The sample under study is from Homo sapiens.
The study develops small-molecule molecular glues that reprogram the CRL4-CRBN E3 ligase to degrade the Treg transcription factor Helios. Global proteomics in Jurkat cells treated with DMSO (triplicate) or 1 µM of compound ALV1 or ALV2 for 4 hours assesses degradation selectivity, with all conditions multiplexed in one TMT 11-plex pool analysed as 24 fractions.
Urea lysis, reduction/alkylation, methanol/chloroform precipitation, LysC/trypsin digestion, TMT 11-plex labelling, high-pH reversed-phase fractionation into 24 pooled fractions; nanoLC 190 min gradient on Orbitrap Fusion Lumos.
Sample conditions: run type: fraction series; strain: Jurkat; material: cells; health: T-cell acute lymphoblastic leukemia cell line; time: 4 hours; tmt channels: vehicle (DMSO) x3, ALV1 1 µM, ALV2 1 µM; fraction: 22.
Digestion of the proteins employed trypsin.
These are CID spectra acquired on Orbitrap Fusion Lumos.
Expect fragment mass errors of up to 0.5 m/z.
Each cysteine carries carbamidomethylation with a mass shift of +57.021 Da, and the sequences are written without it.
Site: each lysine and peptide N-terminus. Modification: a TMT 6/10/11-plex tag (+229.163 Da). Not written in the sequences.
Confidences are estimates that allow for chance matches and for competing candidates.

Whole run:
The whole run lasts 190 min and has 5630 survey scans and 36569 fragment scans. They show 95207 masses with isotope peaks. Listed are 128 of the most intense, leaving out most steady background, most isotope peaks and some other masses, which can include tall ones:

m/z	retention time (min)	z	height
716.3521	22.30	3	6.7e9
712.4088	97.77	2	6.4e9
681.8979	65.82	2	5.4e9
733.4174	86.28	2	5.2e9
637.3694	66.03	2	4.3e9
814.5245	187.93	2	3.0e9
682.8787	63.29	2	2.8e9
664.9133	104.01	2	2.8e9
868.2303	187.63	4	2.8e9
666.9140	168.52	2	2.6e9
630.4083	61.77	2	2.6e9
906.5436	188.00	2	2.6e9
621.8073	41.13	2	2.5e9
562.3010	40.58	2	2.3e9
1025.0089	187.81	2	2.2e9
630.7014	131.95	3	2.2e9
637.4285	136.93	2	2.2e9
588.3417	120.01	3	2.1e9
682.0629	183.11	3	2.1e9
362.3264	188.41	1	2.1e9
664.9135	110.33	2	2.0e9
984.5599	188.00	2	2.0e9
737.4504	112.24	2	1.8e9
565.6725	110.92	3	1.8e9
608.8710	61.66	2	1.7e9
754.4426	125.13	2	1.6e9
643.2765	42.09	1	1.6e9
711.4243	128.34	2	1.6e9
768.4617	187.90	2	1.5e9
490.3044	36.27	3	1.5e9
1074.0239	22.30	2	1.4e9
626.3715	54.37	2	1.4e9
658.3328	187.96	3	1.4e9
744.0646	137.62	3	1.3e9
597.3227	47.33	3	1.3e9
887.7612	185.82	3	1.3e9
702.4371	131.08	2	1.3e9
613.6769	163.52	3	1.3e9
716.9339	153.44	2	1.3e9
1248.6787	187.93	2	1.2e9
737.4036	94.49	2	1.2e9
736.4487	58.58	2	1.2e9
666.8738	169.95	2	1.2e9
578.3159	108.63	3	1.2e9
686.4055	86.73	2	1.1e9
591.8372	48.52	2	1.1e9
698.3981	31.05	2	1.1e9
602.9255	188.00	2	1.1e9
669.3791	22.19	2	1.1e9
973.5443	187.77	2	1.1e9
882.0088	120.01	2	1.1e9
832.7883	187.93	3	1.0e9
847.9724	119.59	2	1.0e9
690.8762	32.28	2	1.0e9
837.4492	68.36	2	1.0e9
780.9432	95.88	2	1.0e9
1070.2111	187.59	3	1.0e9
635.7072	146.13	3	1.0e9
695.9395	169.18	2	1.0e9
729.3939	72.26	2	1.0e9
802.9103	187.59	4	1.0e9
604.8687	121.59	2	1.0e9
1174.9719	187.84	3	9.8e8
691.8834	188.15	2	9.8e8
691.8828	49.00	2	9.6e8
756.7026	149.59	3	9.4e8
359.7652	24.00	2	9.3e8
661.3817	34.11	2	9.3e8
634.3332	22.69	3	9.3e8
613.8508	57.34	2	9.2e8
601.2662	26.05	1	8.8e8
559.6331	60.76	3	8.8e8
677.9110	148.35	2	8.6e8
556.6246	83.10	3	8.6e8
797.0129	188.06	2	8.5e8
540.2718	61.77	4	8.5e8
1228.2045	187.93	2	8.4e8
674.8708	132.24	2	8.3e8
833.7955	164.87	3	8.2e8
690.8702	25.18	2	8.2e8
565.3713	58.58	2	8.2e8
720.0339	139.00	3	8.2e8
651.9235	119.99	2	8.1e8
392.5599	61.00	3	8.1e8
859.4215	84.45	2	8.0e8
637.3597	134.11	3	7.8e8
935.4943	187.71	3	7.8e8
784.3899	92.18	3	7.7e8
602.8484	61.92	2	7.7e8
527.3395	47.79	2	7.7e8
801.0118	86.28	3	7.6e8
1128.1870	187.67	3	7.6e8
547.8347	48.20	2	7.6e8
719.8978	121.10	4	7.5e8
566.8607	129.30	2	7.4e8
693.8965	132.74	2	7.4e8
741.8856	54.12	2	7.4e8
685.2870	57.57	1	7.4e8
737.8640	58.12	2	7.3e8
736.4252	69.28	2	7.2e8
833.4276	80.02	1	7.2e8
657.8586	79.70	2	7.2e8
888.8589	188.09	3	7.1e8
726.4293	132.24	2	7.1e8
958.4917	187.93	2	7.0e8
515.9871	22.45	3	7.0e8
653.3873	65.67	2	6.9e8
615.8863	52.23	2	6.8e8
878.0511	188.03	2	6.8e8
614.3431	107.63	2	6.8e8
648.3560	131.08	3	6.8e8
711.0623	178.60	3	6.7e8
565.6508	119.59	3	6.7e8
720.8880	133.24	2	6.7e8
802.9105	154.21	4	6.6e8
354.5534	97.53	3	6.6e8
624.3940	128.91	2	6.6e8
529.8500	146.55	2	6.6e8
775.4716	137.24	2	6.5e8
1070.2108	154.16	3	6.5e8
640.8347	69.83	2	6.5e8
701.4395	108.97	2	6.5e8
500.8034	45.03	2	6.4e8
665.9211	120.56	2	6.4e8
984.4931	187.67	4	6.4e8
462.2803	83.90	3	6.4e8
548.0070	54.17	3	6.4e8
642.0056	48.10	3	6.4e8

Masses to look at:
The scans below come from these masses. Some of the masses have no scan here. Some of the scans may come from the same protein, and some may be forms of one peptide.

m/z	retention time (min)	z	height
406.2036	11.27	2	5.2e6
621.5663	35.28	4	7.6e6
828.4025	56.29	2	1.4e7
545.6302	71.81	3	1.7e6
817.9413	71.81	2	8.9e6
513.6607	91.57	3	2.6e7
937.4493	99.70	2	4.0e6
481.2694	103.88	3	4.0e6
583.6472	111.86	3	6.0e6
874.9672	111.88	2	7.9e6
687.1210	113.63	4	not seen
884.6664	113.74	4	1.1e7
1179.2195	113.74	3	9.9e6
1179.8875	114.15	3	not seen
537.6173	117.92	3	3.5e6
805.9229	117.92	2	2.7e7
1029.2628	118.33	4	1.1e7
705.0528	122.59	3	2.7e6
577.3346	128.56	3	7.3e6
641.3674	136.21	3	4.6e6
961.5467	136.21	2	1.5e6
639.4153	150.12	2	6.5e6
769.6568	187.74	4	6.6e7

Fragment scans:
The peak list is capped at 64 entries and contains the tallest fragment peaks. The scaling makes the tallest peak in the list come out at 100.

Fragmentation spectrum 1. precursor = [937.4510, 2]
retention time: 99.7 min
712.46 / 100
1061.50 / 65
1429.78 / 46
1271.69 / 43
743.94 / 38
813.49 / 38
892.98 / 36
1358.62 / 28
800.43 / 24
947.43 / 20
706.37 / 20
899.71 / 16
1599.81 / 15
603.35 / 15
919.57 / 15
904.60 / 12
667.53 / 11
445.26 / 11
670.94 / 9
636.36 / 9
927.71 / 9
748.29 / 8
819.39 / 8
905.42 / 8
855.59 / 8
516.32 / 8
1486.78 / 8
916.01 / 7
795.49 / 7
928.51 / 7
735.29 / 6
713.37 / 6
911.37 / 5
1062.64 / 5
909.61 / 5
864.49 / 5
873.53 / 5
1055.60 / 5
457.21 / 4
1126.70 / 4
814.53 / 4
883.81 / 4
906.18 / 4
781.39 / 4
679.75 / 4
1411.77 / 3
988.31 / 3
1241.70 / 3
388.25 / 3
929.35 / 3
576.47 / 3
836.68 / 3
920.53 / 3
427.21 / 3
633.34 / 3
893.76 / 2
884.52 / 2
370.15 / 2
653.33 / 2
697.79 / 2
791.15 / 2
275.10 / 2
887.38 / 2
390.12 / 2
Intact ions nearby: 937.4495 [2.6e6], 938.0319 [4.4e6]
Candidate: CDQDAQNPLSAGLQGA (prob. 99%)
From: Dynactin subunit 2 (DCTN2, Q13561)
Fragment ions:
712.46 / 100 none
1061.50 / 65 b7
1429.78 / 46 b11
1271.69 / 43 b9
743.94 / 38 none
813.49 / 38 y9
892.98 / 36 none
1358.62 / 28 b10
800.43 / 24 none
947.43 / 20 b6
706.37 / 20 none
899.71 / 16 none
1599.81 / 15 b13
603.35 / 15 y7
919.57 / 15 a6
904.60 / 12 none
667.53 / 11 none
445.26 / 11 y5
670.94 / 9 none
636.36 / 9 none
927.71 / 9 none
748.29 / 8 b4
819.39 / 8 b5
905.42 / 8 none
855.59 / 8 none
516.32 / 8 y6
1486.78 / 8 b12
916.01 / 7 none
795.49 / 7 y9-H2O
928.51 / 7 none
735.29 / 6 none
713.37 / 6 none
911.37 / 5 none
1062.64 / 5 b7 iso1
909.61 / 5 y10-H2O
864.49 / 5 none
873.53 / 5 none
1055.60 / 5 y11
457.21 / 4 none
1126.70 / 4 y12
814.53 / 4 y9 iso1
883.81 / 4 none
906.18 / 4 none
781.39 / 4 none
679.75 / 4 none
1411.77 / 3 b11-H2O
988.31 / 3 none
1241.70 / 3 y13
388.25 / 3 y4
929.35 / 3 none
576.47 / 3 none
836.68 / 3 none
920.53 / 3 none
427.21 / 3 y5-H2O
633.34 / 3 b3
893.76 / 2 none
884.52 / 2 none
370.15 / 2 y4-H2O
653.33 / 2 none
697.79 / 2 none
791.15 / 2 none
275.10 / 2 y3
887.38 / 2 none
390.12 / 2 b1

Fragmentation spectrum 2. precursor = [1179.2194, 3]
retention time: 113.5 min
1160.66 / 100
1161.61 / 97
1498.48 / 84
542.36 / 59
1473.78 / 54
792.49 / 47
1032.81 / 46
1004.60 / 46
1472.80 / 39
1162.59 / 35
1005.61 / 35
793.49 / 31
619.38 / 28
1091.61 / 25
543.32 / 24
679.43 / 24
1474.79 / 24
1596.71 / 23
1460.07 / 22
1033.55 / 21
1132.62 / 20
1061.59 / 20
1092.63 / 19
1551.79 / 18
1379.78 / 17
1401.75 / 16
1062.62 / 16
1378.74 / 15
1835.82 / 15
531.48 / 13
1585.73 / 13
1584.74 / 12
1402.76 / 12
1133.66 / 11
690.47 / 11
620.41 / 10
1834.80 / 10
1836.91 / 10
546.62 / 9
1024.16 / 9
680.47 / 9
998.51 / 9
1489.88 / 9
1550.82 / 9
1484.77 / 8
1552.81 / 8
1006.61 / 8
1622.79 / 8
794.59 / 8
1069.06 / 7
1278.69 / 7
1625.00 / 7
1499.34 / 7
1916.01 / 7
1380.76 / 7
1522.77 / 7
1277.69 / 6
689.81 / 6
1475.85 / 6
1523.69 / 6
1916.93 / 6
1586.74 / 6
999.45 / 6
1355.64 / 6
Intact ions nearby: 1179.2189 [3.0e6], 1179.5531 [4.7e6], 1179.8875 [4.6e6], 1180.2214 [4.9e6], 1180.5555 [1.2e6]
Candidate: FGGQPCQGVPGSAPCGQAGDTWSPDLHPVGGGR (prob. 90%)
From: Protein FAM53B (FAM53B, Q14153)
Fragment ions:
1160.66 / 100 b9
1161.61 / 97 none
1498.48 / 84 none
542.36 / 59 y6
1473.78 / 54 none
792.49 / 47 y8
1032.81 / 46 y20^2
1004.60 / 46 y10
1472.80 / 39 b13
1162.59 / 35 none
1005.61 / 35 y10 iso1
793.49 / 31 none
619.38 / 28 b4
1091.61 / 25 y11
543.32 / 24 y6 iso1
679.43 / 24 y7
1474.79 / 24 none
1596.71 / 23 none
1460.07 / 22 none
1033.55 / 21 a8
1132.62 / 20 a9
1061.59 / 20 b8
1092.63 / 19 y11 iso1
1551.79 / 18 y31^2 or b14-H2O
1379.78 / 17 none
1401.75 / 16 b12
1062.62 / 16 b8 iso1
1378.74 / 15 y13
1835.82 / 15 none
531.48 / 13 b8^2
1585.73 / 13 none
1584.74 / 12 none
1402.76 / 12 b12 iso1
1133.66 / 11 none
690.47 / 11 none
620.41 / 10 b4 iso1
1834.80 / 10 none
1836.91 / 10 none
546.62 / 9 y11^2
1024.16 / 9 none
680.47 / 9 y7 iso1
998.51 / 9 none
1489.88 / 9 none
1550.82 / 9 y15
1484.77 / 8 none
1552.81 / 8 none
1006.61 / 8 none
1622.79 / 8 none
794.59 / 8 none
1069.06 / 7 none
1278.69 / 7 none
1625.00 / 7 none
1499.34 / 7 none
1916.01 / 7 none
1380.76 / 7 none
1522.77 / 7 none
1277.69 / 6 y12
689.81 / 6 y13^2
1475.85 / 6 none
1523.69 / 6 none
1916.93 / 6 none
1586.74 / 6 none
999.45 / 6 none
1355.64 / 6 none

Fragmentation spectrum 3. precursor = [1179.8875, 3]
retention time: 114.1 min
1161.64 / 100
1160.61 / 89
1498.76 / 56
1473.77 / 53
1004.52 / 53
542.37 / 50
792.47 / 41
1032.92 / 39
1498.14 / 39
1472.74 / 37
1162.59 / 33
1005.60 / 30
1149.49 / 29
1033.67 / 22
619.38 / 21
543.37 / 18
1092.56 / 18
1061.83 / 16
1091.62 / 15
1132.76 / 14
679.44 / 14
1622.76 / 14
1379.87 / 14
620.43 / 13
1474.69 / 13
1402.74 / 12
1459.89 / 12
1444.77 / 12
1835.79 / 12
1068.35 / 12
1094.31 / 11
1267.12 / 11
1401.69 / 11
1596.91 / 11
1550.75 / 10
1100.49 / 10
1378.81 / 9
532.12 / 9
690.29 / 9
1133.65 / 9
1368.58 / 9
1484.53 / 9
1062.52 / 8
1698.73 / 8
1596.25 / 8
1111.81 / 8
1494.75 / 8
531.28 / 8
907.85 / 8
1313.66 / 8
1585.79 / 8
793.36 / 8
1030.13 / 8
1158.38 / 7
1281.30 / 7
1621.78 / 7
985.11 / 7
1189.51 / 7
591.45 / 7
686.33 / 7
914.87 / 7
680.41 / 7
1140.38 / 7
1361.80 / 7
Candidate: FGGQPCQGVPGSAPCGQ[Deamidated]AGDTWSPDLHPVGGGR at M+1 (prob. 50%) / FGGQPCQ[Deamidated]GVPGSAPCGQAGDTWSPDLHPVGGGR at M+1 (prob. 15%) / FGGQPCQGVPGSAPCGQAGDTWSPDLHPVGGGR at M+2 (prob. 15%) / none of these (prob. 20%)
From: Protein FAM53B (FAM53B, Q14153)
Fragment ions (first sequence):
1161.64 / 100 none
1160.61 / 89 b9
1498.76 / 56 none
1473.77 / 53 none
1004.52 / 53 y10 or b7
542.37 / 50 y6
792.47 / 41 y8
1032.92 / 39 y20^2
1498.14 / 39 b27^2
1472.74 / 37 b13
1162.59 / 33 none
1005.60 / 30 none
1149.49 / 29 none
1033.67 / 22 none
619.38 / 21 b4
543.37 / 18 y6 iso1
1092.56 / 18 none
1061.83 / 16 none
1091.62 / 15 y11
1132.76 / 14 none
679.44 / 14 y7
1622.76 / 14 none
1379.87 / 14 none
620.43 / 13 none
1474.69 / 13 none
1402.74 / 12 none
1459.89 / 12 y29^2
1444.77 / 12 a13
1835.79 / 12 none
1068.35 / 12 y21^2
1094.31 / 11 none
1267.12 / 11 y26^2 or b23^2
1401.69 / 11 b12
1596.91 / 11 none
1550.75 / 10 y15
1100.49 / 10 none
1378.81 / 9 y13
532.12 / 9 none
690.29 / 9 none
1133.65 / 9 none
1368.58 / 9 none
1484.53 / 9 none
1062.52 / 8 none
1698.73 / 8 none
1596.25 / 8 b29^2
1111.81 / 8 none
1494.75 / 8 none
531.28 / 8 b8^2
907.85 / 8 none
1313.66 / 8 none
1585.79 / 8 none
793.36 / 8 y8 iso1
1030.13 / 8 none
1158.38 / 7 none
1281.30 / 7 none
1621.78 / 7 y16
985.11 / 7 none
1189.51 / 7 y24^2
591.45 / 7 a4
686.33 / 7 none
914.87 / 7 none
680.41 / 7 y7 iso1
1140.38 / 7 y23^2
1361.80 / 7 y13-NH3

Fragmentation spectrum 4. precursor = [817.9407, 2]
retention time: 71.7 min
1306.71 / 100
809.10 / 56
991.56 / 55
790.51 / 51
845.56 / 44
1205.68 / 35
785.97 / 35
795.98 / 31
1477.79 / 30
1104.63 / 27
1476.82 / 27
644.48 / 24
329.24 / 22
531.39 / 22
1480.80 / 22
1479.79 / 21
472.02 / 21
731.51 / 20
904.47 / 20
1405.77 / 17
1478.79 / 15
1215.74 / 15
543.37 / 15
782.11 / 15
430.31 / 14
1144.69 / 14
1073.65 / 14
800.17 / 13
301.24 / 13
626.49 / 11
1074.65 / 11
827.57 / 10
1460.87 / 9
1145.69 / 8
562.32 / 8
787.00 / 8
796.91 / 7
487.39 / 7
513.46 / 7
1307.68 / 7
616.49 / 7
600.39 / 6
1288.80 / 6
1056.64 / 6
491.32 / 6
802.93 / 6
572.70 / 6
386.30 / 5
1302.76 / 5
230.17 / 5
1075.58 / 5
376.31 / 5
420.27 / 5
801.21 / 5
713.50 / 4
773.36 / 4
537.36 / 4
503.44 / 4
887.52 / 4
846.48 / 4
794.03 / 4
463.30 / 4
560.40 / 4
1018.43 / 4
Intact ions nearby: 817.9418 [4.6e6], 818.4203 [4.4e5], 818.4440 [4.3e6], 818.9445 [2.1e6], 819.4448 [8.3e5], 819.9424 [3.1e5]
Candidate: VTTLSNPMAASASR (prob. 99%)
From: Isoform 4 of Myotubularin-related protein 5 (SBF1, O95248-4) (or a close relative)
Fragment ions:
1306.71 / 100 y13
809.10 / 56 precursor-H2O^2
991.56 / 55 y10
790.51 / 51 y8
845.56 / 44 b6
1205.68 / 35 y12
785.97 / 35 none
795.98 / 31 none
1477.79 / 30 none
1104.63 / 27 y11
1476.82 / 27 none
644.48 / 24 b4
329.24 / 22 b1
531.39 / 22 b3
1480.80 / 22 none
1479.79 / 21 none
472.02 / 21 none
731.51 / 20 b5
904.47 / 20 y9
1405.77 / 17 none
1478.79 / 15 none
1215.74 / 15 b10
543.37 / 15 none
782.11 / 15 none
430.31 / 14 b2
1144.69 / 14 b9
1073.65 / 14 b8
800.17 / 13 none
301.24 / 13 a1
626.49 / 11 b4-H2O
1074.65 / 11 b8 iso1
827.57 / 10 b6-H2O
1460.87 / 9 b13
1145.69 / 8 b9 iso1
562.32 / 8 y6
787.00 / 8 none
796.91 / 7 none
487.39 / 7 y10-H2O^2
513.46 / 7 b3-H2O
1307.68 / 7 y13 iso1
616.49 / 7 a4
600.39 / 6 none
1288.80 / 6 y13-H2O
1056.64 / 6 b8-NH3
491.32 / 6 y5
802.93 / 6 none
572.70 / 6 none
386.30 / 5 none
1302.76 / 5 b11
230.17 / 5 none
1075.58 / 5 none
376.31 / 5 none
420.27 / 5 y4
801.21 / 5 none
713.50 / 4 b5-H2O
773.36 / 4 y8-NH3
537.36 / 4 none
503.44 / 4 a3
887.52 / 4 y9-NH3
846.48 / 4 b6 iso1
794.03 / 4 none
463.30 / 4 none
560.40 / 4 none
1018.43 / 4 none

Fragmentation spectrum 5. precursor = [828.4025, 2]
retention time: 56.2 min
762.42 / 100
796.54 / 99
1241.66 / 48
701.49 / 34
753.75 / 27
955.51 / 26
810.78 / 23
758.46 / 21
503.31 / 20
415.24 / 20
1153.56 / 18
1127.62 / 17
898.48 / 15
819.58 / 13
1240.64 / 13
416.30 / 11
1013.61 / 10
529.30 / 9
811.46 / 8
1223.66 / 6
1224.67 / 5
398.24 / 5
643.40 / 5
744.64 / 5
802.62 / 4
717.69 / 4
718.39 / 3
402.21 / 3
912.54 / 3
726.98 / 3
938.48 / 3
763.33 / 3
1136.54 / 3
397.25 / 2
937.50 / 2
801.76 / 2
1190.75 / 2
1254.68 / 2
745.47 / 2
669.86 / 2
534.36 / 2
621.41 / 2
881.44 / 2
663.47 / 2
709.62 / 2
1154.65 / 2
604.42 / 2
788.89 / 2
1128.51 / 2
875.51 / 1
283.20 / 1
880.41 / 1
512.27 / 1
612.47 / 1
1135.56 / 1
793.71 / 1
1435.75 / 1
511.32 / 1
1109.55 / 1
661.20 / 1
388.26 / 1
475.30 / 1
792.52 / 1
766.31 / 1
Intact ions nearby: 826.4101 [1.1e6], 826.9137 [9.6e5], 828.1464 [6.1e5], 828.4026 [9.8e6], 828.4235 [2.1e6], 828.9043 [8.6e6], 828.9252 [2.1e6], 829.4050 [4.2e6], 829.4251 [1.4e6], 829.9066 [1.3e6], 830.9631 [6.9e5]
Candidate: WSPTGPGTNNPNAN (prob. 99%)
From: F-box-like/WD repeat-containing protein TBL1XR1 (TBL1XR1, Q9BZK7)
Fragment ions:
762.42 / 100 none
796.54 / 99 none
1241.66 / 48 b10
701.49 / 34 b4
753.75 / 27 none
955.51 / 26 y10
810.78 / 23 none
758.46 / 21 b5
503.31 / 20 b2
415.24 / 20 y4
1153.56 / 18 y12
1127.62 / 17 b9
898.48 / 15 y9
819.58 / 13 precursor-H2O^2
1240.64 / 13 y13
416.30 / 11 b1
1013.61 / 10 b8
529.30 / 9 y5
811.46 / 8 none
1223.66 / 6 none
1224.67 / 5 none
398.24 / 5 y4-NH3
643.40 / 5 y6
744.64 / 5 none
802.62 / 4 none
717.69 / 4 none
718.39 / 3 none
402.21 / 3 none
912.54 / 3 b7
726.98 / 3 none
938.48 / 3 y10-NH3
763.33 / 3 none
1136.54 / 3 y12-NH3
397.25 / 2 y4-H2O
937.50 / 2 y10-H2O
801.76 / 2 none
1190.75 / 2 none
1254.68 / 2 none
745.47 / 2 none
669.86 / 2 none
534.36 / 2 none
621.41 / 2 none
881.44 / 2 none
663.47 / 2 none
709.62 / 2 none
1154.65 / 2 y12 iso1
604.42 / 2 none
788.89 / 2 none
1128.51 / 2 b9 iso1
875.51 / 1 none
283.20 / 1 none
880.41 / 1 none
512.27 / 1 none
612.47 / 1 none
1135.56 / 1 none
793.71 / 1 none
1435.75 / 1 none
511.32 / 1 none
1109.55 / 1 none
661.20 / 1 none
388.26 / 1 none
475.30 / 1 none
792.52 / 1 none
766.31 / 1 none

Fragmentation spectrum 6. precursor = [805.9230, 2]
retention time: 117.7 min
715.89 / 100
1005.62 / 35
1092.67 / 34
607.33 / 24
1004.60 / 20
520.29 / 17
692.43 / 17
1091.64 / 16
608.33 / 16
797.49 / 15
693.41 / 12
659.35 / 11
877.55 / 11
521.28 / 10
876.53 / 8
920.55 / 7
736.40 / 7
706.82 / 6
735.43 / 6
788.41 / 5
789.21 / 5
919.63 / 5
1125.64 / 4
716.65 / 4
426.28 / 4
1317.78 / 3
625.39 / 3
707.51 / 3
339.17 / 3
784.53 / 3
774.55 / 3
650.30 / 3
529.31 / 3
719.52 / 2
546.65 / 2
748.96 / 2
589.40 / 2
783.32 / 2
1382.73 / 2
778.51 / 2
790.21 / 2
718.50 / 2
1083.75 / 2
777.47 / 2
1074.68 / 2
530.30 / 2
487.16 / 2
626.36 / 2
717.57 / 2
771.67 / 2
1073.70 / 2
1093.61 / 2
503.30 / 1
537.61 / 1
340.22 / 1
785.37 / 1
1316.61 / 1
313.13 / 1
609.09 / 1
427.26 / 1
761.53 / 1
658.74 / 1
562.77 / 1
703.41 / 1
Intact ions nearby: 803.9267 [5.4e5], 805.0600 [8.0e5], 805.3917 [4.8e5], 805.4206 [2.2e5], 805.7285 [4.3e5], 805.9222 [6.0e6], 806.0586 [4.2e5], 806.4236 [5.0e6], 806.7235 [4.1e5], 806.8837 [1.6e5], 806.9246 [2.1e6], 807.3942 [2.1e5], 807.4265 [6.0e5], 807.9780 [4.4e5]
Candidate: NNAYLAQSPQLY (prob. 99%)
From: Aspartate--tRNA ligase, cytoplasmic (DARS1, P14868)
Fragment ions:
715.89 / 100 none
1005.62 / 35 none
1092.67 / 34 none
607.33 / 24 y5
1004.60 / 20 b7
520.29 / 17 y4
692.43 / 17 b4
1091.64 / 16 b8
608.33 / 16 none
797.49 / 15 none
693.41 / 12 none
659.35 / 11 none
877.55 / 11 none
521.28 / 10 none
876.53 / 8 b6
920.55 / 7 none
736.40 / 7 none
706.82 / 6 none
735.43 / 6 y6
788.41 / 5 none
789.21 / 5 none
919.63 / 5 y8
1125.64 / 4 none
716.65 / 4 none
426.28 / 4 none
1317.78 / 3 none
625.39 / 3 none
707.51 / 3 none
339.17 / 3 none
784.53 / 3 none
774.55 / 3 none
650.30 / 3 none
529.31 / 3 b3
719.52 / 2 none
546.65 / 2 none
748.96 / 2 none
589.40 / 2 y5-H2O
783.32 / 2 none
1382.73 / 2 none
778.51 / 2 none
790.21 / 2 none
718.50 / 2 none
1083.75 / 2 none
777.47 / 2 none
1074.68 / 2 none
530.30 / 2 none
487.16 / 2 none
626.36 / 2 none
717.57 / 2 none
771.67 / 2 none
1073.70 / 2 none
1093.61 / 2 none
503.30 / 1 none
537.61 / 1 none
340.22 / 1 none
785.37 / 1 none
1316.61 / 1 none
313.13 / 1 none
609.09 / 1 none
427.26 / 1 none
761.53 / 1 none
658.74 / 1 none
562.77 / 1 none
703.41 / 1 none

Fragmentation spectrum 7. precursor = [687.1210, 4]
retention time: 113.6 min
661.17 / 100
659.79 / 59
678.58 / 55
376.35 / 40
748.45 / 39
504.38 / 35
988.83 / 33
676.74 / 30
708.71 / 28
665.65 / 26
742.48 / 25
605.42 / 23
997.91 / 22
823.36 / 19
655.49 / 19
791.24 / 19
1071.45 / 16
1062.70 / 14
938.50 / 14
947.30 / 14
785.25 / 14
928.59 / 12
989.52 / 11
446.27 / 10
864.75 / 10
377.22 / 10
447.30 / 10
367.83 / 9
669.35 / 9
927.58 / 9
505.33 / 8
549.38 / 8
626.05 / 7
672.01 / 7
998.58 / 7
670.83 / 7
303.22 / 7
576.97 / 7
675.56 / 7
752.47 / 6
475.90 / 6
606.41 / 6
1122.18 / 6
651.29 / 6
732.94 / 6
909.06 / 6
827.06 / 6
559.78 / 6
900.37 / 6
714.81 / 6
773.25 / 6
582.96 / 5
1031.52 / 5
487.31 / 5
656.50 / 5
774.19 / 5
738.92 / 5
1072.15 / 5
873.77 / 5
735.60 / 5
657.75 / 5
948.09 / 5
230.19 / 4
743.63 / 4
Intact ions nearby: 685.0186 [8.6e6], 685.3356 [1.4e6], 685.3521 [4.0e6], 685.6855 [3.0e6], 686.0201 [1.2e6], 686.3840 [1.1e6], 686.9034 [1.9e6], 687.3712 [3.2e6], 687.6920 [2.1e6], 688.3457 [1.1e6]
Candidate: QHLENVTEEHVVTFTFTQK (prob. 99%)
From: E3 ubiquitin-protein ligase UBR2 (UBR2, Q8IWV8)
Fragment ions:
661.17 / 100 none
659.79 / 59 none
678.58 / 55 none
376.35 / 40 y1
748.45 / 39 b17^3
504.38 / 35 y2
988.83 / 33 b15-H2O^2
676.74 / 30 none
708.71 / 28 none
665.65 / 26 b15^3
742.48 / 25 none
605.42 / 23 y3
997.91 / 22 b15^2
823.36 / 19 b12^2 or a5
655.49 / 19 b9^2
791.24 / 19 none
1071.45 / 16 b16^2
1062.70 / 14 none
938.50 / 14 none
947.30 / 14 b14^2
785.25 / 14 none
928.59 / 12 none
989.52 / 11 none
446.27 / 10 none
864.75 / 10 b13-H2O^2
377.22 / 10 y1 iso1
447.30 / 10 none
367.83 / 9 none
669.35 / 9 none
927.58 / 9 none
505.33 / 8 y2 iso1
549.38 / 8 none
626.05 / 7 none
672.01 / 7 none
998.58 / 7 none
670.83 / 7 none
303.22 / 7 y3^2
576.97 / 7 none
675.56 / 7 none
752.47 / 6 y4
475.90 / 6 b6^2
606.41 / 6 y3 iso1
1122.18 / 6 none
651.29 / 6 none
732.94 / 6 none
909.06 / 6 none
827.06 / 6 none
559.78 / 6 none
900.37 / 6 none
714.81 / 6 none
773.25 / 6 none
582.96 / 5 none
1031.52 / 5 none
487.31 / 5 y2-NH3
656.50 / 5 none
774.19 / 5 none
738.92 / 5 none
1072.15 / 5 none
873.77 / 5 b13^2
735.60 / 5 none
657.75 / 5 none
948.09 / 5 none
230.19 / 4 none
743.63 / 4 none

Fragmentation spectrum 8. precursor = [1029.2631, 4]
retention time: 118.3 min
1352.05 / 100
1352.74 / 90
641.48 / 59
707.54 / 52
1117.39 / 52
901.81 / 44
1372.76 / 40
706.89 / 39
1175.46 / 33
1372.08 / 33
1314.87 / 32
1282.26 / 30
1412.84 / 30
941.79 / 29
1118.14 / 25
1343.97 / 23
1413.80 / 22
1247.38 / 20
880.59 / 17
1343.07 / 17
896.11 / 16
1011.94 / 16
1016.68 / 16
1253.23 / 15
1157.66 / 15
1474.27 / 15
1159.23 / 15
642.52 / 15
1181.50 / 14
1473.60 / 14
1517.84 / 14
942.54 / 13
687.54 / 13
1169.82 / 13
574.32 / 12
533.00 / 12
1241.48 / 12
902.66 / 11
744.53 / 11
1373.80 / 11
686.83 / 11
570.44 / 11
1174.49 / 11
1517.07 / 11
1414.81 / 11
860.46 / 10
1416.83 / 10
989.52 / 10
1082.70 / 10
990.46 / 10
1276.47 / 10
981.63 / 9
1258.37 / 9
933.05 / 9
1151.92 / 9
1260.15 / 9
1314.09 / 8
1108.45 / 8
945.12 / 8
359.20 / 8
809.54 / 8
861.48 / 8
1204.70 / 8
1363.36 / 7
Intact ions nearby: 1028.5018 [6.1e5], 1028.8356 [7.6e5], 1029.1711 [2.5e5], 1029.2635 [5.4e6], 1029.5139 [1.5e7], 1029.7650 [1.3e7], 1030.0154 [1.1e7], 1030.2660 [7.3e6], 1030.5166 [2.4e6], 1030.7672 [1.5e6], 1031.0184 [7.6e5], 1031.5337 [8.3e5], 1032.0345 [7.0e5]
Candidate: LNLAPAATTSNEPSGNNPPTHLSLDPTNAENTASQSPR (prob. 90%)
From: Death domain-associated protein 6 (DAXX, Q9UER7)
Fragment ions:
1352.05 / 100 y26^2
1352.74 / 90 none
641.48 / 59 b4
707.54 / 52 none
1117.39 / 52 y21^2
901.81 / 44 y26^3
1372.76 / 40 y13
706.89 / 39 b12^2 or y20-H2O^3
1175.46 / 33 none
1372.08 / 33 b25^2
1314.87 / 32 none
1282.26 / 30 none
1412.84 / 30 b12
941.79 / 29 none
1118.14 / 25 none
1343.97 / 23 none
1413.80 / 22 b12 iso1
1247.38 / 20 none
880.59 / 17 b7
1343.07 / 17 none
896.11 / 16 none
1011.94 / 16 none
1016.68 / 16 none
1253.23 / 15 none
1157.66 / 15 b21^2 or y11-NH3
1474.27 / 15 none
1159.23 / 15 none
642.52 / 15 b4 iso1
1181.50 / 14 none
1473.60 / 14 y28^2
1517.84 / 14 none
942.54 / 13 none
687.54 / 13 none
1169.82 / 13 b10
574.32 / 12 y5
533.00 / 12 none
1241.48 / 12 none
902.66 / 11 none
744.53 / 11 y14^2
1373.80 / 11 y13 iso1
686.83 / 11 none
570.44 / 11 b3
1174.49 / 11 y11 or y22^2
1517.07 / 11 y29^2
1414.81 / 11 none
860.46 / 10 y8
1416.83 / 10 none
989.52 / 10 y9
1082.70 / 10 b9
990.46 / 10 none
1276.47 / 10 none
981.63 / 9 b8
1258.37 / 9 none
933.05 / 9 none
1151.92 / 9 none
1260.15 / 9 none
1314.09 / 8 none
1108.45 / 8 none
945.12 / 8 none
359.20 / 8 y3
809.54 / 8 b6
861.48 / 8 none
1204.70 / 8 none
1363.36 / 7 none

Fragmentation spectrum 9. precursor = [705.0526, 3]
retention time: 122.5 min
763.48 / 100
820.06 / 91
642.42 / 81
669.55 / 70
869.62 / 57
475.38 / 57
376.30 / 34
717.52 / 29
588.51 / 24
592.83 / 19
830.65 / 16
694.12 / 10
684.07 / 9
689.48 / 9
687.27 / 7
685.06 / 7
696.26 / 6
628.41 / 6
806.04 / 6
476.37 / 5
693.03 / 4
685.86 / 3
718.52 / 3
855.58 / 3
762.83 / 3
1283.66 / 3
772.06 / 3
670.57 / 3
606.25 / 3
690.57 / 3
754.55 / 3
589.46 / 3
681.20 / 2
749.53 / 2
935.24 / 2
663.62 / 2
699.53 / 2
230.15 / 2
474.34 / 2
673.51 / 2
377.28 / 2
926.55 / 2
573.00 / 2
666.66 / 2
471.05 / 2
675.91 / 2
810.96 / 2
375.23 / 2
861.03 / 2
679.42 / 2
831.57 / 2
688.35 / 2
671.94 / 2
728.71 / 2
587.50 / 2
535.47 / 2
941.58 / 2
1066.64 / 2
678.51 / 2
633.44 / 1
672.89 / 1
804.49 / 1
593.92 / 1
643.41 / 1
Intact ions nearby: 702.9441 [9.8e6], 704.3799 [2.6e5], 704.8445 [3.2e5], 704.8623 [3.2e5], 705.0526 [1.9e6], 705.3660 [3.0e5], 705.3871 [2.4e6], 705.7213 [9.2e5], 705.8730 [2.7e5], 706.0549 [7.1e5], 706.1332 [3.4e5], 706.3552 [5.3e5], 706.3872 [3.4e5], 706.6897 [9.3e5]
Candidate: DHTLEDEDVIQ[Deamidated]IVK (prob. 99%)
From: Developmentally-regulated GTP-binding protein 1 (DRG1, Q9Y295)
Fragment ions:
763.48 / 100 b11^2
820.06 / 91 b12^2
642.42 / 81 b9^2
669.55 / 70 none
869.62 / 57 b13^2
475.38 / 57 y2
376.30 / 34 y1
717.52 / 29 y4
588.51 / 24 y3
592.83 / 19 b8^2
830.65 / 16 y5
694.12 / 10 none
684.07 / 9 none
689.48 / 9 none
687.27 / 7 none
685.06 / 7 none
696.26 / 6 none
628.41 / 6 none
806.04 / 6 none
476.37 / 5 y2 iso1
693.03 / 4 none
685.86 / 3 none
718.52 / 3 y4 iso1
855.58 / 3 none
762.83 / 3 none
1283.66 / 3 b9
772.06 / 3 none
670.57 / 3 none
606.25 / 3 none
690.57 / 3 none
754.55 / 3 b11-H2O^2
589.46 / 3 y3 iso1
681.20 / 2 none
749.53 / 2 none
935.24 / 2 none
663.62 / 2 none
699.53 / 2 none
230.15 / 2 none
474.34 / 2 none
673.51 / 2 none
377.28 / 2 y1 iso1
926.55 / 2 none
573.00 / 2 none
666.66 / 2 none
471.05 / 2 none
675.91 / 2 none
810.96 / 2 none
375.23 / 2 none
861.03 / 2 none
679.42 / 2 none
831.57 / 2 y5 iso1
688.35 / 2 none
671.94 / 2 none
728.71 / 2 none
587.50 / 2 none
535.47 / 2 none
941.58 / 2 none
1066.64 / 2 none
678.51 / 2 none
633.44 / 1 none
672.89 / 1 none
804.49 / 1 none
593.92 / 1 none
643.41 / 1 none

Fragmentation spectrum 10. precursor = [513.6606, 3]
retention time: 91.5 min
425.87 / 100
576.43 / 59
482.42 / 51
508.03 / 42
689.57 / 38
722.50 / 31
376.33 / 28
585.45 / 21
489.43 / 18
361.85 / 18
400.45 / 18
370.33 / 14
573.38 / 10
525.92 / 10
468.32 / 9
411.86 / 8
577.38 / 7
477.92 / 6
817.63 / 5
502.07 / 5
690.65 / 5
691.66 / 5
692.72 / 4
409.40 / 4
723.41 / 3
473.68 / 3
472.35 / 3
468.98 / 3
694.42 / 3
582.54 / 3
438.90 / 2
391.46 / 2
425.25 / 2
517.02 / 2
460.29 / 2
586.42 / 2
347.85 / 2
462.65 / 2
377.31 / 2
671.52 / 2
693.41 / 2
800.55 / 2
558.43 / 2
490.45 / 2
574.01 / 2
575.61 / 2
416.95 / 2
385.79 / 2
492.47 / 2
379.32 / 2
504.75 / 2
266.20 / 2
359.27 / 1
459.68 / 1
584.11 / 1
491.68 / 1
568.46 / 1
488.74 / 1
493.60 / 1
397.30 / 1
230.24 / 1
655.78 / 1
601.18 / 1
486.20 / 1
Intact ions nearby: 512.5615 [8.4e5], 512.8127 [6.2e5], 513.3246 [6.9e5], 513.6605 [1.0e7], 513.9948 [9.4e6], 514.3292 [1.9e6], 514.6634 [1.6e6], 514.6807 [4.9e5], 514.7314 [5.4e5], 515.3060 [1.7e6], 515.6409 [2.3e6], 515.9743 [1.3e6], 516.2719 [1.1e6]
Candidate: EIIHQLSIK (prob. 99%)
From: E3 ubiquitin-protein ligase UBR2 (UBR2, Q8IWV8)
Fragment ions:
425.87 / 100 b5^2
576.43 / 59 y3
482.42 / 51 b6^2
508.03 / 42 precursor-H2O^3
689.57 / 38 y4
722.50 / 31 b4
376.33 / 28 y1
585.45 / 21 b3
489.43 / 18 y2
361.85 / 18 b4^2
400.45 / 18 y5-H2O^2
370.33 / 14 none
573.38 / 10 b8-H2O^2
525.92 / 10 none
468.32 / 9 none
411.86 / 8 none
577.38 / 7 y3 iso1
477.92 / 6 y6^2
817.63 / 5 y5
502.07 / 5 none
690.65 / 5 y4 iso1
691.66 / 5 none
692.72 / 4 none
409.40 / 4 y5^2
723.41 / 3 b4 iso1
473.68 / 3 none
472.35 / 3 none
468.98 / 3 none
694.42 / 3 none
582.54 / 3 none
438.90 / 2 none
391.46 / 2 none
425.25 / 2 none
517.02 / 2 none
460.29 / 2 none
586.42 / 2 b3 iso1
347.85 / 2 none
462.65 / 2 none
377.31 / 2 y1 iso1
671.52 / 2 none
693.41 / 2 none
800.55 / 2 none
558.43 / 2 none
490.45 / 2 y2 iso1
574.01 / 2 none
575.61 / 2 none
416.95 / 2 none
385.79 / 2 none
492.47 / 2 none
379.32 / 2 none
504.75 / 2 none
266.20 / 2 none
359.27 / 1 none
459.68 / 1 none
584.11 / 1 none
491.68 / 1 none
568.46 / 1 none
488.74 / 1 none
493.60 / 1 none
397.30 / 1 none
230.24 / 1 none
655.78 / 1 none
601.18 / 1 none
486.20 / 1 none

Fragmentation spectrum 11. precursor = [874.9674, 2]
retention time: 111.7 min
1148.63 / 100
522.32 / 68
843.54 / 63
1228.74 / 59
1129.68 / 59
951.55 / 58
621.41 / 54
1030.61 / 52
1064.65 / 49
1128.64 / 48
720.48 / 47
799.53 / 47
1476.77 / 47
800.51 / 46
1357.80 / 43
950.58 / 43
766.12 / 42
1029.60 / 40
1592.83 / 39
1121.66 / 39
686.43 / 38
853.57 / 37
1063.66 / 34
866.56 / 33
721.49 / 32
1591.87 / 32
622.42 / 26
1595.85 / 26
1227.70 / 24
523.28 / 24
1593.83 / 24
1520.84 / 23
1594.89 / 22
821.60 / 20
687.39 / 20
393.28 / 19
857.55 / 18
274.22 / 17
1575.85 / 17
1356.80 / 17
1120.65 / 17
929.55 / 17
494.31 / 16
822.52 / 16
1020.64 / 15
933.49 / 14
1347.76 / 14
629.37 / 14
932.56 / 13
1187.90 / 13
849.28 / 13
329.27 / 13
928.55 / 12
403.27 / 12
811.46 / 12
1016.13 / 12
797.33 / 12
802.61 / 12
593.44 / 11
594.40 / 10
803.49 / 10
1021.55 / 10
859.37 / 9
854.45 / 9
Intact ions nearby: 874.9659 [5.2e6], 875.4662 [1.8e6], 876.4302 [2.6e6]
Candidate: YEVVTELGPEEVR (prob. 99%)
From: Phospholipase DDHD1 (DDHD1, Q8NEL9)
Fragment ions:
1148.63 / 100 none
522.32 / 68 b2
843.54 / 63 none
1228.74 / 59 none
1129.68 / 59 none
951.55 / 58 none
621.41 / 54 b3
1030.61 / 52 none
1064.65 / 49 none
1128.64 / 48 y10
720.48 / 47 b4
799.53 / 47 y7
1476.77 / 47 none
800.51 / 46 none
1357.80 / 43 none
950.58 / 43 b6
766.12 / 42 none
1029.60 / 40 y9
1592.83 / 39 none
1121.66 / 39 none
686.43 / 38 y6
853.57 / 37 none
1063.66 / 34 b7
866.56 / 33 none
721.49 / 32 none
1591.87 / 32 none
622.42 / 26 b3 iso1
1595.85 / 26 none
1227.70 / 24 y11
523.28 / 24 b2 iso1
1593.83 / 24 none
1520.84 / 23 none
1594.89 / 22 none
821.60 / 20 b5
687.39 / 20 y6 iso1
393.28 / 19 b1
857.55 / 18 none
274.22 / 17 y2
1575.85 / 17 none
1356.80 / 17 y12
1120.65 / 17 b8
929.55 / 17 none
494.31 / 16 a2
822.52 / 16 none
1020.64 / 15 none
933.49 / 14 none
1347.76 / 14 none
629.37 / 14 y5
932.56 / 13 b6-H2O
1187.90 / 13 none
849.28 / 13 none
329.27 / 13 none
928.55 / 12 y8
403.27 / 12 y3
811.46 / 12 none
1016.13 / 12 none
797.33 / 12 none
802.61 / 12 none
593.44 / 11 a3
594.40 / 10 none
803.49 / 10 none
1021.55 / 10 none
859.37 / 9 none
854.45 / 9 none

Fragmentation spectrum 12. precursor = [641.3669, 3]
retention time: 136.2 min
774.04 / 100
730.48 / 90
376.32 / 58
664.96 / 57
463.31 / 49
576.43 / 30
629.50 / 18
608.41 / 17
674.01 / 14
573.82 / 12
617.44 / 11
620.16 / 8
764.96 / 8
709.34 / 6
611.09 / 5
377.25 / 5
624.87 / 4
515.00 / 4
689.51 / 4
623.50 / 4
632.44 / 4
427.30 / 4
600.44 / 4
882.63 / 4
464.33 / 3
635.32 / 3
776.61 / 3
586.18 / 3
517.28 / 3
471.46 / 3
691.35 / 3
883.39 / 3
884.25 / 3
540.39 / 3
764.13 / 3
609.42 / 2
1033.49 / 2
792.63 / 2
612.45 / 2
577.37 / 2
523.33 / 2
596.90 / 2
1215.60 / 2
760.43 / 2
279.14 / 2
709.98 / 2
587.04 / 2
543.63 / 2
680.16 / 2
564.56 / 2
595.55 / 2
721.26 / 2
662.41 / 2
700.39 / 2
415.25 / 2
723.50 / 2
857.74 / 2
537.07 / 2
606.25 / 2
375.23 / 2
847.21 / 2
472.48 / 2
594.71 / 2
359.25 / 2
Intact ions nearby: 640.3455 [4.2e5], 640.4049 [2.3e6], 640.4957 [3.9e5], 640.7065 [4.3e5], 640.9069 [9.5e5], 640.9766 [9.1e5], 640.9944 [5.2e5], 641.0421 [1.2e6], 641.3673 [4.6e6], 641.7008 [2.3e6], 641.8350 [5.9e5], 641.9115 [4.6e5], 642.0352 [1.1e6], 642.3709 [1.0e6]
Candidate: DSQLSSADLSLISK (prob. 99%)
From: Protein phosphatase Slingshot homolog 2 (SSH2, Q76I76)
Fragment ions:
774.04 / 100 b13^2
730.48 / 90 b12^2
376.32 / 58 y1
664.96 / 57 b11-H2O^2
463.31 / 49 y2
576.43 / 30 y3
629.50 / 18 none
608.41 / 17 b10-H2O^2
674.01 / 14 b11^2
573.82 / 12 b9^2
617.44 / 11 b10^2
620.16 / 8 none
764.96 / 8 none
709.34 / 6 none
611.09 / 5 none
377.25 / 5 y1 iso1
624.87 / 4 none
515.00 / 4 none
689.51 / 4 y4
623.50 / 4 none
632.44 / 4 none
427.30 / 4 none
600.44 / 4 none
882.63 / 4 none
464.33 / 3 y2 iso1
635.32 / 3 none
776.61 / 3 y5
586.18 / 3 none
517.28 / 3 b8^2
471.46 / 3 none
691.35 / 3 none
883.39 / 3 none
884.25 / 3 none
540.39 / 3 none
764.13 / 3 none
609.42 / 2 none
1033.49 / 2 b8
792.63 / 2 none
612.45 / 2 none
577.37 / 2 y3 iso1
523.33 / 2 none
596.90 / 2 none
1215.60 / 2 b10-H2O
760.43 / 2 b5
279.14 / 2 none
709.98 / 2 none
587.04 / 2 none
543.63 / 2 none
680.16 / 2 none
564.56 / 2 none
595.55 / 2 none
721.26 / 2 none
662.41 / 2 none
700.39 / 2 none
415.25 / 2 none
723.50 / 2 none
857.74 / 2 none
537.07 / 2 none
606.25 / 2 none
375.23 / 2 none
847.21 / 2 none
472.48 / 2 none
594.71 / 2 none
359.25 / 2 none

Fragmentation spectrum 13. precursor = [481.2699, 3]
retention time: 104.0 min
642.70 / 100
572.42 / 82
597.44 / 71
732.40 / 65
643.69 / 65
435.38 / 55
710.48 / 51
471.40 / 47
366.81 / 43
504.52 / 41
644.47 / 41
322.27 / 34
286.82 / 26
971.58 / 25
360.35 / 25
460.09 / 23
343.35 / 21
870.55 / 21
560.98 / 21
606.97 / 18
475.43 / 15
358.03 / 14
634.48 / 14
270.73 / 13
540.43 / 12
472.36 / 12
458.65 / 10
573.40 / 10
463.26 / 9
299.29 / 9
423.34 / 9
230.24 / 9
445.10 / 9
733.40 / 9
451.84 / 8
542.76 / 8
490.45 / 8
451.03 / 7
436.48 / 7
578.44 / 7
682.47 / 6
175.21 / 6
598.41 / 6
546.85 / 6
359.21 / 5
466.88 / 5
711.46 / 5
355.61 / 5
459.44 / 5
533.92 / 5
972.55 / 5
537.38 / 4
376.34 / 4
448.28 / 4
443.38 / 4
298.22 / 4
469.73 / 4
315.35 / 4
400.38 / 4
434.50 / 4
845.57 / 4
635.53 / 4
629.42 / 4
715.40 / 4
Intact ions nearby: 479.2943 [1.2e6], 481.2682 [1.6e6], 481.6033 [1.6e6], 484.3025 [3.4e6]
Candidate: LQS[Dehydrated]GICHLFR (prob. 90%)
From: Aspartate--tRNA ligase, cytoplasmic (DARS1, P14868)
Fragment ions:
642.70 / 100 none
572.42 / 82 y4
597.44 / 71 b4
732.40 / 65 y5
643.69 / 65 none
435.38 / 55 y3
710.48 / 51 b5
471.40 / 47 b2
366.81 / 43 y5^2
504.52 / 41 b7^2
644.47 / 41 none
322.27 / 34 y2
286.82 / 26 y4^2
971.58 / 25 y8
360.35 / 25 none
460.09 / 23 none
343.35 / 21 b1
870.55 / 21 b6
560.98 / 21 b8^2
606.97 / 18 none
475.43 / 15 precursor-H2O^3
358.03 / 14 none
634.48 / 14 b9^2
270.73 / 13 b3^2
540.43 / 12 b3
472.36 / 12 b2 iso1
458.65 / 10 none
573.40 / 10 y4 iso1
463.26 / 9 none
299.29 / 9 b4^2
423.34 / 9 y6^2
230.24 / 9 none
445.10 / 9 none
733.40 / 9 y5 iso1
451.84 / 8 y7^2
542.76 / 8 none
490.45 / 8 none
451.03 / 7 none
436.48 / 7 y3 iso1
578.44 / 7 none
682.47 / 6 none
175.21 / 6 y1
598.41 / 6 b4 iso1
546.85 / 6 none
359.21 / 5 none
466.88 / 5 none
711.46 / 5 b5 iso1
355.61 / 5 none
459.44 / 5 none
533.92 / 5 none
972.55 / 5 y8 iso1
537.38 / 4 none
376.34 / 4 none
448.28 / 4 none
443.38 / 4 none
298.22 / 4 none
469.73 / 4 none
315.35 / 4 a1
400.38 / 4 none
434.50 / 4 none
845.57 / 4 y6
635.53 / 4 none
629.42 / 4 none
715.40 / 4 y5-NH3

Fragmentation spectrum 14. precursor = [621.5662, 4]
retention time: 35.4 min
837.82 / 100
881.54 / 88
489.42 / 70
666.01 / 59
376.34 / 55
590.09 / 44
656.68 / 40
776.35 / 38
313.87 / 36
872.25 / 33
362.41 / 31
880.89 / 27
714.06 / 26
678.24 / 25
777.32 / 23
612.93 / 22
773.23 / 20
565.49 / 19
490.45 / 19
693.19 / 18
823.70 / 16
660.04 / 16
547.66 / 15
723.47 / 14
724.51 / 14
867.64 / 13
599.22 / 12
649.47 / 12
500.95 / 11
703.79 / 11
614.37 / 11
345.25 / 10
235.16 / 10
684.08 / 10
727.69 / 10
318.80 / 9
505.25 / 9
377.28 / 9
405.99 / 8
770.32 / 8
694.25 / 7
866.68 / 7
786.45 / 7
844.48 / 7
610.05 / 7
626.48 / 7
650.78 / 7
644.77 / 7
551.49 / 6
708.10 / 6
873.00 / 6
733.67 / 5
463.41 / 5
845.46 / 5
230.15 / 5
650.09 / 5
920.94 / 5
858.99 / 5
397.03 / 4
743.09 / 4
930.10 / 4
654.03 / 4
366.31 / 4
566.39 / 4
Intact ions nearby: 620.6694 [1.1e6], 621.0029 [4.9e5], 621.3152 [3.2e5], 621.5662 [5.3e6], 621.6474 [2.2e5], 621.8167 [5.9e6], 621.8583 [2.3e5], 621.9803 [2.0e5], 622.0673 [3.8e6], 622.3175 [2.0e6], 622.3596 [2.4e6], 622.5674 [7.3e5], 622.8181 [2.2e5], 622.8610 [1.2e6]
Candidate: DCLPEREPASCESPHLK (prob. 99%)
From: Protein phosphatase Slingshot homolog 2 (SSH2, Q76I76)
Fragment ions:
837.82 / 100 b12^2
881.54 / 88 none
489.42 / 70 y2
666.01 / 59 b15^3
376.34 / 55 y1
590.09 / 44 none
656.68 / 40 none
776.35 / 38 none
313.87 / 36 y3^2
872.25 / 33 none
362.41 / 31 y4^2
880.89 / 27 b13^2
714.06 / 26 y16^3
678.24 / 25 y10^2
777.32 / 23 none
612.93 / 22 none
773.23 / 20 b11^2
565.49 / 19 b7^2
490.45 / 19 y2 iso1
693.19 / 18 b10^2
823.70 / 16 none
660.04 / 16 none
547.66 / 15 y12^3
723.47 / 14 y4
724.51 / 14 none
867.64 / 13 none
599.22 / 12 none
649.47 / 12 b9^2
500.95 / 11 b6^2
703.79 / 11 none
614.37 / 11 none
345.25 / 10 b1
235.16 / 10 none
684.08 / 10 b10-H2O^2
727.69 / 10 none
318.80 / 9 none
505.25 / 9 b2
377.28 / 9 y1 iso1
405.99 / 8 y5^2
770.32 / 8 none
694.25 / 7 none
866.68 / 7 none
786.45 / 7 none
844.48 / 7 b5
610.05 / 7 none
626.48 / 7 y3
650.78 / 7 none
644.77 / 7 none
551.49 / 6 none
708.10 / 6 none
873.00 / 6 none
733.67 / 5 none
463.41 / 5 none
845.46 / 5 none
230.15 / 5 none
650.09 / 5 none
920.94 / 5 none
858.99 / 5 none
397.03 / 4 none
743.09 / 4 none
930.10 / 4 none
654.03 / 4 none
366.31 / 4 none
566.39 / 4 none

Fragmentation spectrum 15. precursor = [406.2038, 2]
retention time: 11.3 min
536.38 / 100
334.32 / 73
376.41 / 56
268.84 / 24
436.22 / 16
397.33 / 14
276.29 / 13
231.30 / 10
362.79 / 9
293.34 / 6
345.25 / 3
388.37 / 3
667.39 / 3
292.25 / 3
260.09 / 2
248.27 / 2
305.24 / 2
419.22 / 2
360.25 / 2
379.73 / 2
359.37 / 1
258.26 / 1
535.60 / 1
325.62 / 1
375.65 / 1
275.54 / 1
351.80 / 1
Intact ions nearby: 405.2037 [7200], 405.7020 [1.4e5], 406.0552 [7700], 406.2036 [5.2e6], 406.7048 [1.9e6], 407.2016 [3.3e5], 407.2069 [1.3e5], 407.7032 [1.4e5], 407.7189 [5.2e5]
Candidate: unknown

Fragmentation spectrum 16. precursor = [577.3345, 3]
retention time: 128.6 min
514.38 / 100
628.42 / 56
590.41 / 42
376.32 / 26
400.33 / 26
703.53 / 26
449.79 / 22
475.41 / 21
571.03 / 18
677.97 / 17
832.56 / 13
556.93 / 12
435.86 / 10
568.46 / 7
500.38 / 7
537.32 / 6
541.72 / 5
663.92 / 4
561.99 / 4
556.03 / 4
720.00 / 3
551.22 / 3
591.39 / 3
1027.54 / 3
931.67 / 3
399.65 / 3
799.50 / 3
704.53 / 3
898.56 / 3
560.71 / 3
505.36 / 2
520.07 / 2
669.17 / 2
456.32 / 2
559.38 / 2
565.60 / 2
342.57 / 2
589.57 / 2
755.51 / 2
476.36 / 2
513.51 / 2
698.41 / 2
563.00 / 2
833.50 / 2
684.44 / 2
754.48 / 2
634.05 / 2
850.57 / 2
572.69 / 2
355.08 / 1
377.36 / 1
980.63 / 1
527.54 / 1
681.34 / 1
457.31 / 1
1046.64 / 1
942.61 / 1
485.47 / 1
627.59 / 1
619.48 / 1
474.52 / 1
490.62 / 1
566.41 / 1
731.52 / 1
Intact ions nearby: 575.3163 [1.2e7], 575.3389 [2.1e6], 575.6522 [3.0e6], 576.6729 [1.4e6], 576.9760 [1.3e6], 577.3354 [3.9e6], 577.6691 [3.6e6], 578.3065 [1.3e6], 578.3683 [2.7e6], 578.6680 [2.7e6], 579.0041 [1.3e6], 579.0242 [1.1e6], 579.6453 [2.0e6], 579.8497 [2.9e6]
Candidate: IGHFDVEIDVK (prob. 99%)
From: Adenosylhomocysteinase (AHCY, P23526)
Fragment ions:
514.38 / 100 b7^2
628.42 / 56 b9^2
590.41 / 42 y3
376.32 / 26 y1
400.33 / 26 b2
703.53 / 26 y4
449.79 / 22 b6^2
475.41 / 21 y2
571.03 / 18 b8^2
677.97 / 17 b10^2
832.56 / 13 y5
556.93 / 12 none
435.86 / 10 none
568.46 / 7 none
500.38 / 7 none
537.32 / 6 b3
541.72 / 5 none
663.92 / 4 none
561.99 / 4 b8-H2O^2
556.03 / 4 none
720.00 / 3 none
551.22 / 3 none
591.39 / 3 y3 iso1
1027.54 / 3 b7
931.67 / 3 y6
399.65 / 3 none
799.50 / 3 b5
704.53 / 3 y4 iso1
898.56 / 3 b6
560.71 / 3 none
505.36 / 2 b7-H2O^2
520.07 / 2 none
669.17 / 2 none
456.32 / 2 none
559.38 / 2 none
565.60 / 2 none
342.57 / 2 none
589.57 / 2 none
755.51 / 2 none
476.36 / 2 y2 iso1
513.51 / 2 none
698.41 / 2 none
563.00 / 2 none
833.50 / 2 y5 iso1
684.44 / 2 none
754.48 / 2 none
634.05 / 2 none
850.57 / 2 none
572.69 / 2 none
355.08 / 1 none
377.36 / 1 y1 iso1
980.63 / 1 none
527.54 / 1 none
681.34 / 1 none
457.31 / 1 none
1046.64 / 1 none
942.61 / 1 none
485.47 / 1 none
627.59 / 1 none
619.48 / 1 none
474.52 / 1 none
490.62 / 1 none
566.41 / 1 none
731.52 / 1 none

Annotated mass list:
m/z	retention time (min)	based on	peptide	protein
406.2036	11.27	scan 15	unknown	-
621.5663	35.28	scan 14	DCLPEREPASCESPHLK	SSH2
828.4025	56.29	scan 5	WSPTGPGTNNPNAN	TBL1XR1
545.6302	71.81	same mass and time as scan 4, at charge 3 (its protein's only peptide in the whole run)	VTTLSNPMAASASR	SBF1 (or a close relative) (rests on one peptide)
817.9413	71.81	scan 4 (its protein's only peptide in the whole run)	VTTLSNPMAASASR	SBF1 (or a close relative) (rests on one peptide)
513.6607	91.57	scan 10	EIIHQLSIK	UBR2
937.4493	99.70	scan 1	CDQDAQNPLSAGLQGA	DCTN2
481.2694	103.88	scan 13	LQS[Dehydrated]GICHLFR	DARS1
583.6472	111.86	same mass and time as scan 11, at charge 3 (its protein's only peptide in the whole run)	YEVVTELGPEEVR	DDHD1 (rests on one peptide)
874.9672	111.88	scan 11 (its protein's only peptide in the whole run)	YEVVTELGPEEVR	DDHD1 (rests on one peptide)
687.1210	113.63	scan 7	QHLENVTEEHVVTFTFTQK	UBR2
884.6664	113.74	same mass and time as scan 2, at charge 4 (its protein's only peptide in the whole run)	FGGQPCQGVPGSAPCGQAGDTWSPDLHPVGGGR	FAM53B (rests on one peptide)
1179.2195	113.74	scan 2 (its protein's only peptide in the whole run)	FGGQPCQGVPGSAPCGQAGDTWSPDLHPVGGGR	FAM53B (rests on one peptide)
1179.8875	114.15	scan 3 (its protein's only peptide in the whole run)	FGGQPCQGVPGSAPCGQ[Deamidated]AGDTWSPDLHPVGGGR at M+1 (uncertain)	FAM53B (rests on one peptide)
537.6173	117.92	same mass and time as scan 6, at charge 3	NNAYLAQSPQLY	DARS1
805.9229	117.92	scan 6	NNAYLAQSPQLY	DARS1
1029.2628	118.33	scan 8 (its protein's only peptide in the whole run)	LNLAPAATTSNEPSGNNPPTHLSLDPTNAENTASQSPR	DAXX (rests on one peptide)
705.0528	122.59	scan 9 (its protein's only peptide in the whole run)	DHTLEDEDVIQ[Deamidated]IVK	DRG1 (rests on one peptide)
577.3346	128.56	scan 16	IGHFDVEIDVK	AHCY
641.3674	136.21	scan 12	DSQLSSADLSLISK	SSH2
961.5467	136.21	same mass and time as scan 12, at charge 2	DSQLSSADLSLISK	SSH2
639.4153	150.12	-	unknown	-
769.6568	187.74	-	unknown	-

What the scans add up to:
- Scans 6 and 13: 2 peptides of Aspartate--tRNA ligase, cytoplasmic (DARS1, P14868). These scans cover residues 198-207 and 242-253 of its 501 residues.
- Scans 7 and 10: 2 peptides of E3 ubiquitin-protein ligase UBR2 (UBR2, Q8IWV8). These scans cover residues 781-789 and 937-955 of its 1755 residues.
- Scans 12 and 14: 2 peptides of Protein phosphatase Slingshot homolog 2 (SSH2, Q76I76). These scans cover residues 1178-1191 and 1271-1287 of its 1423 residues.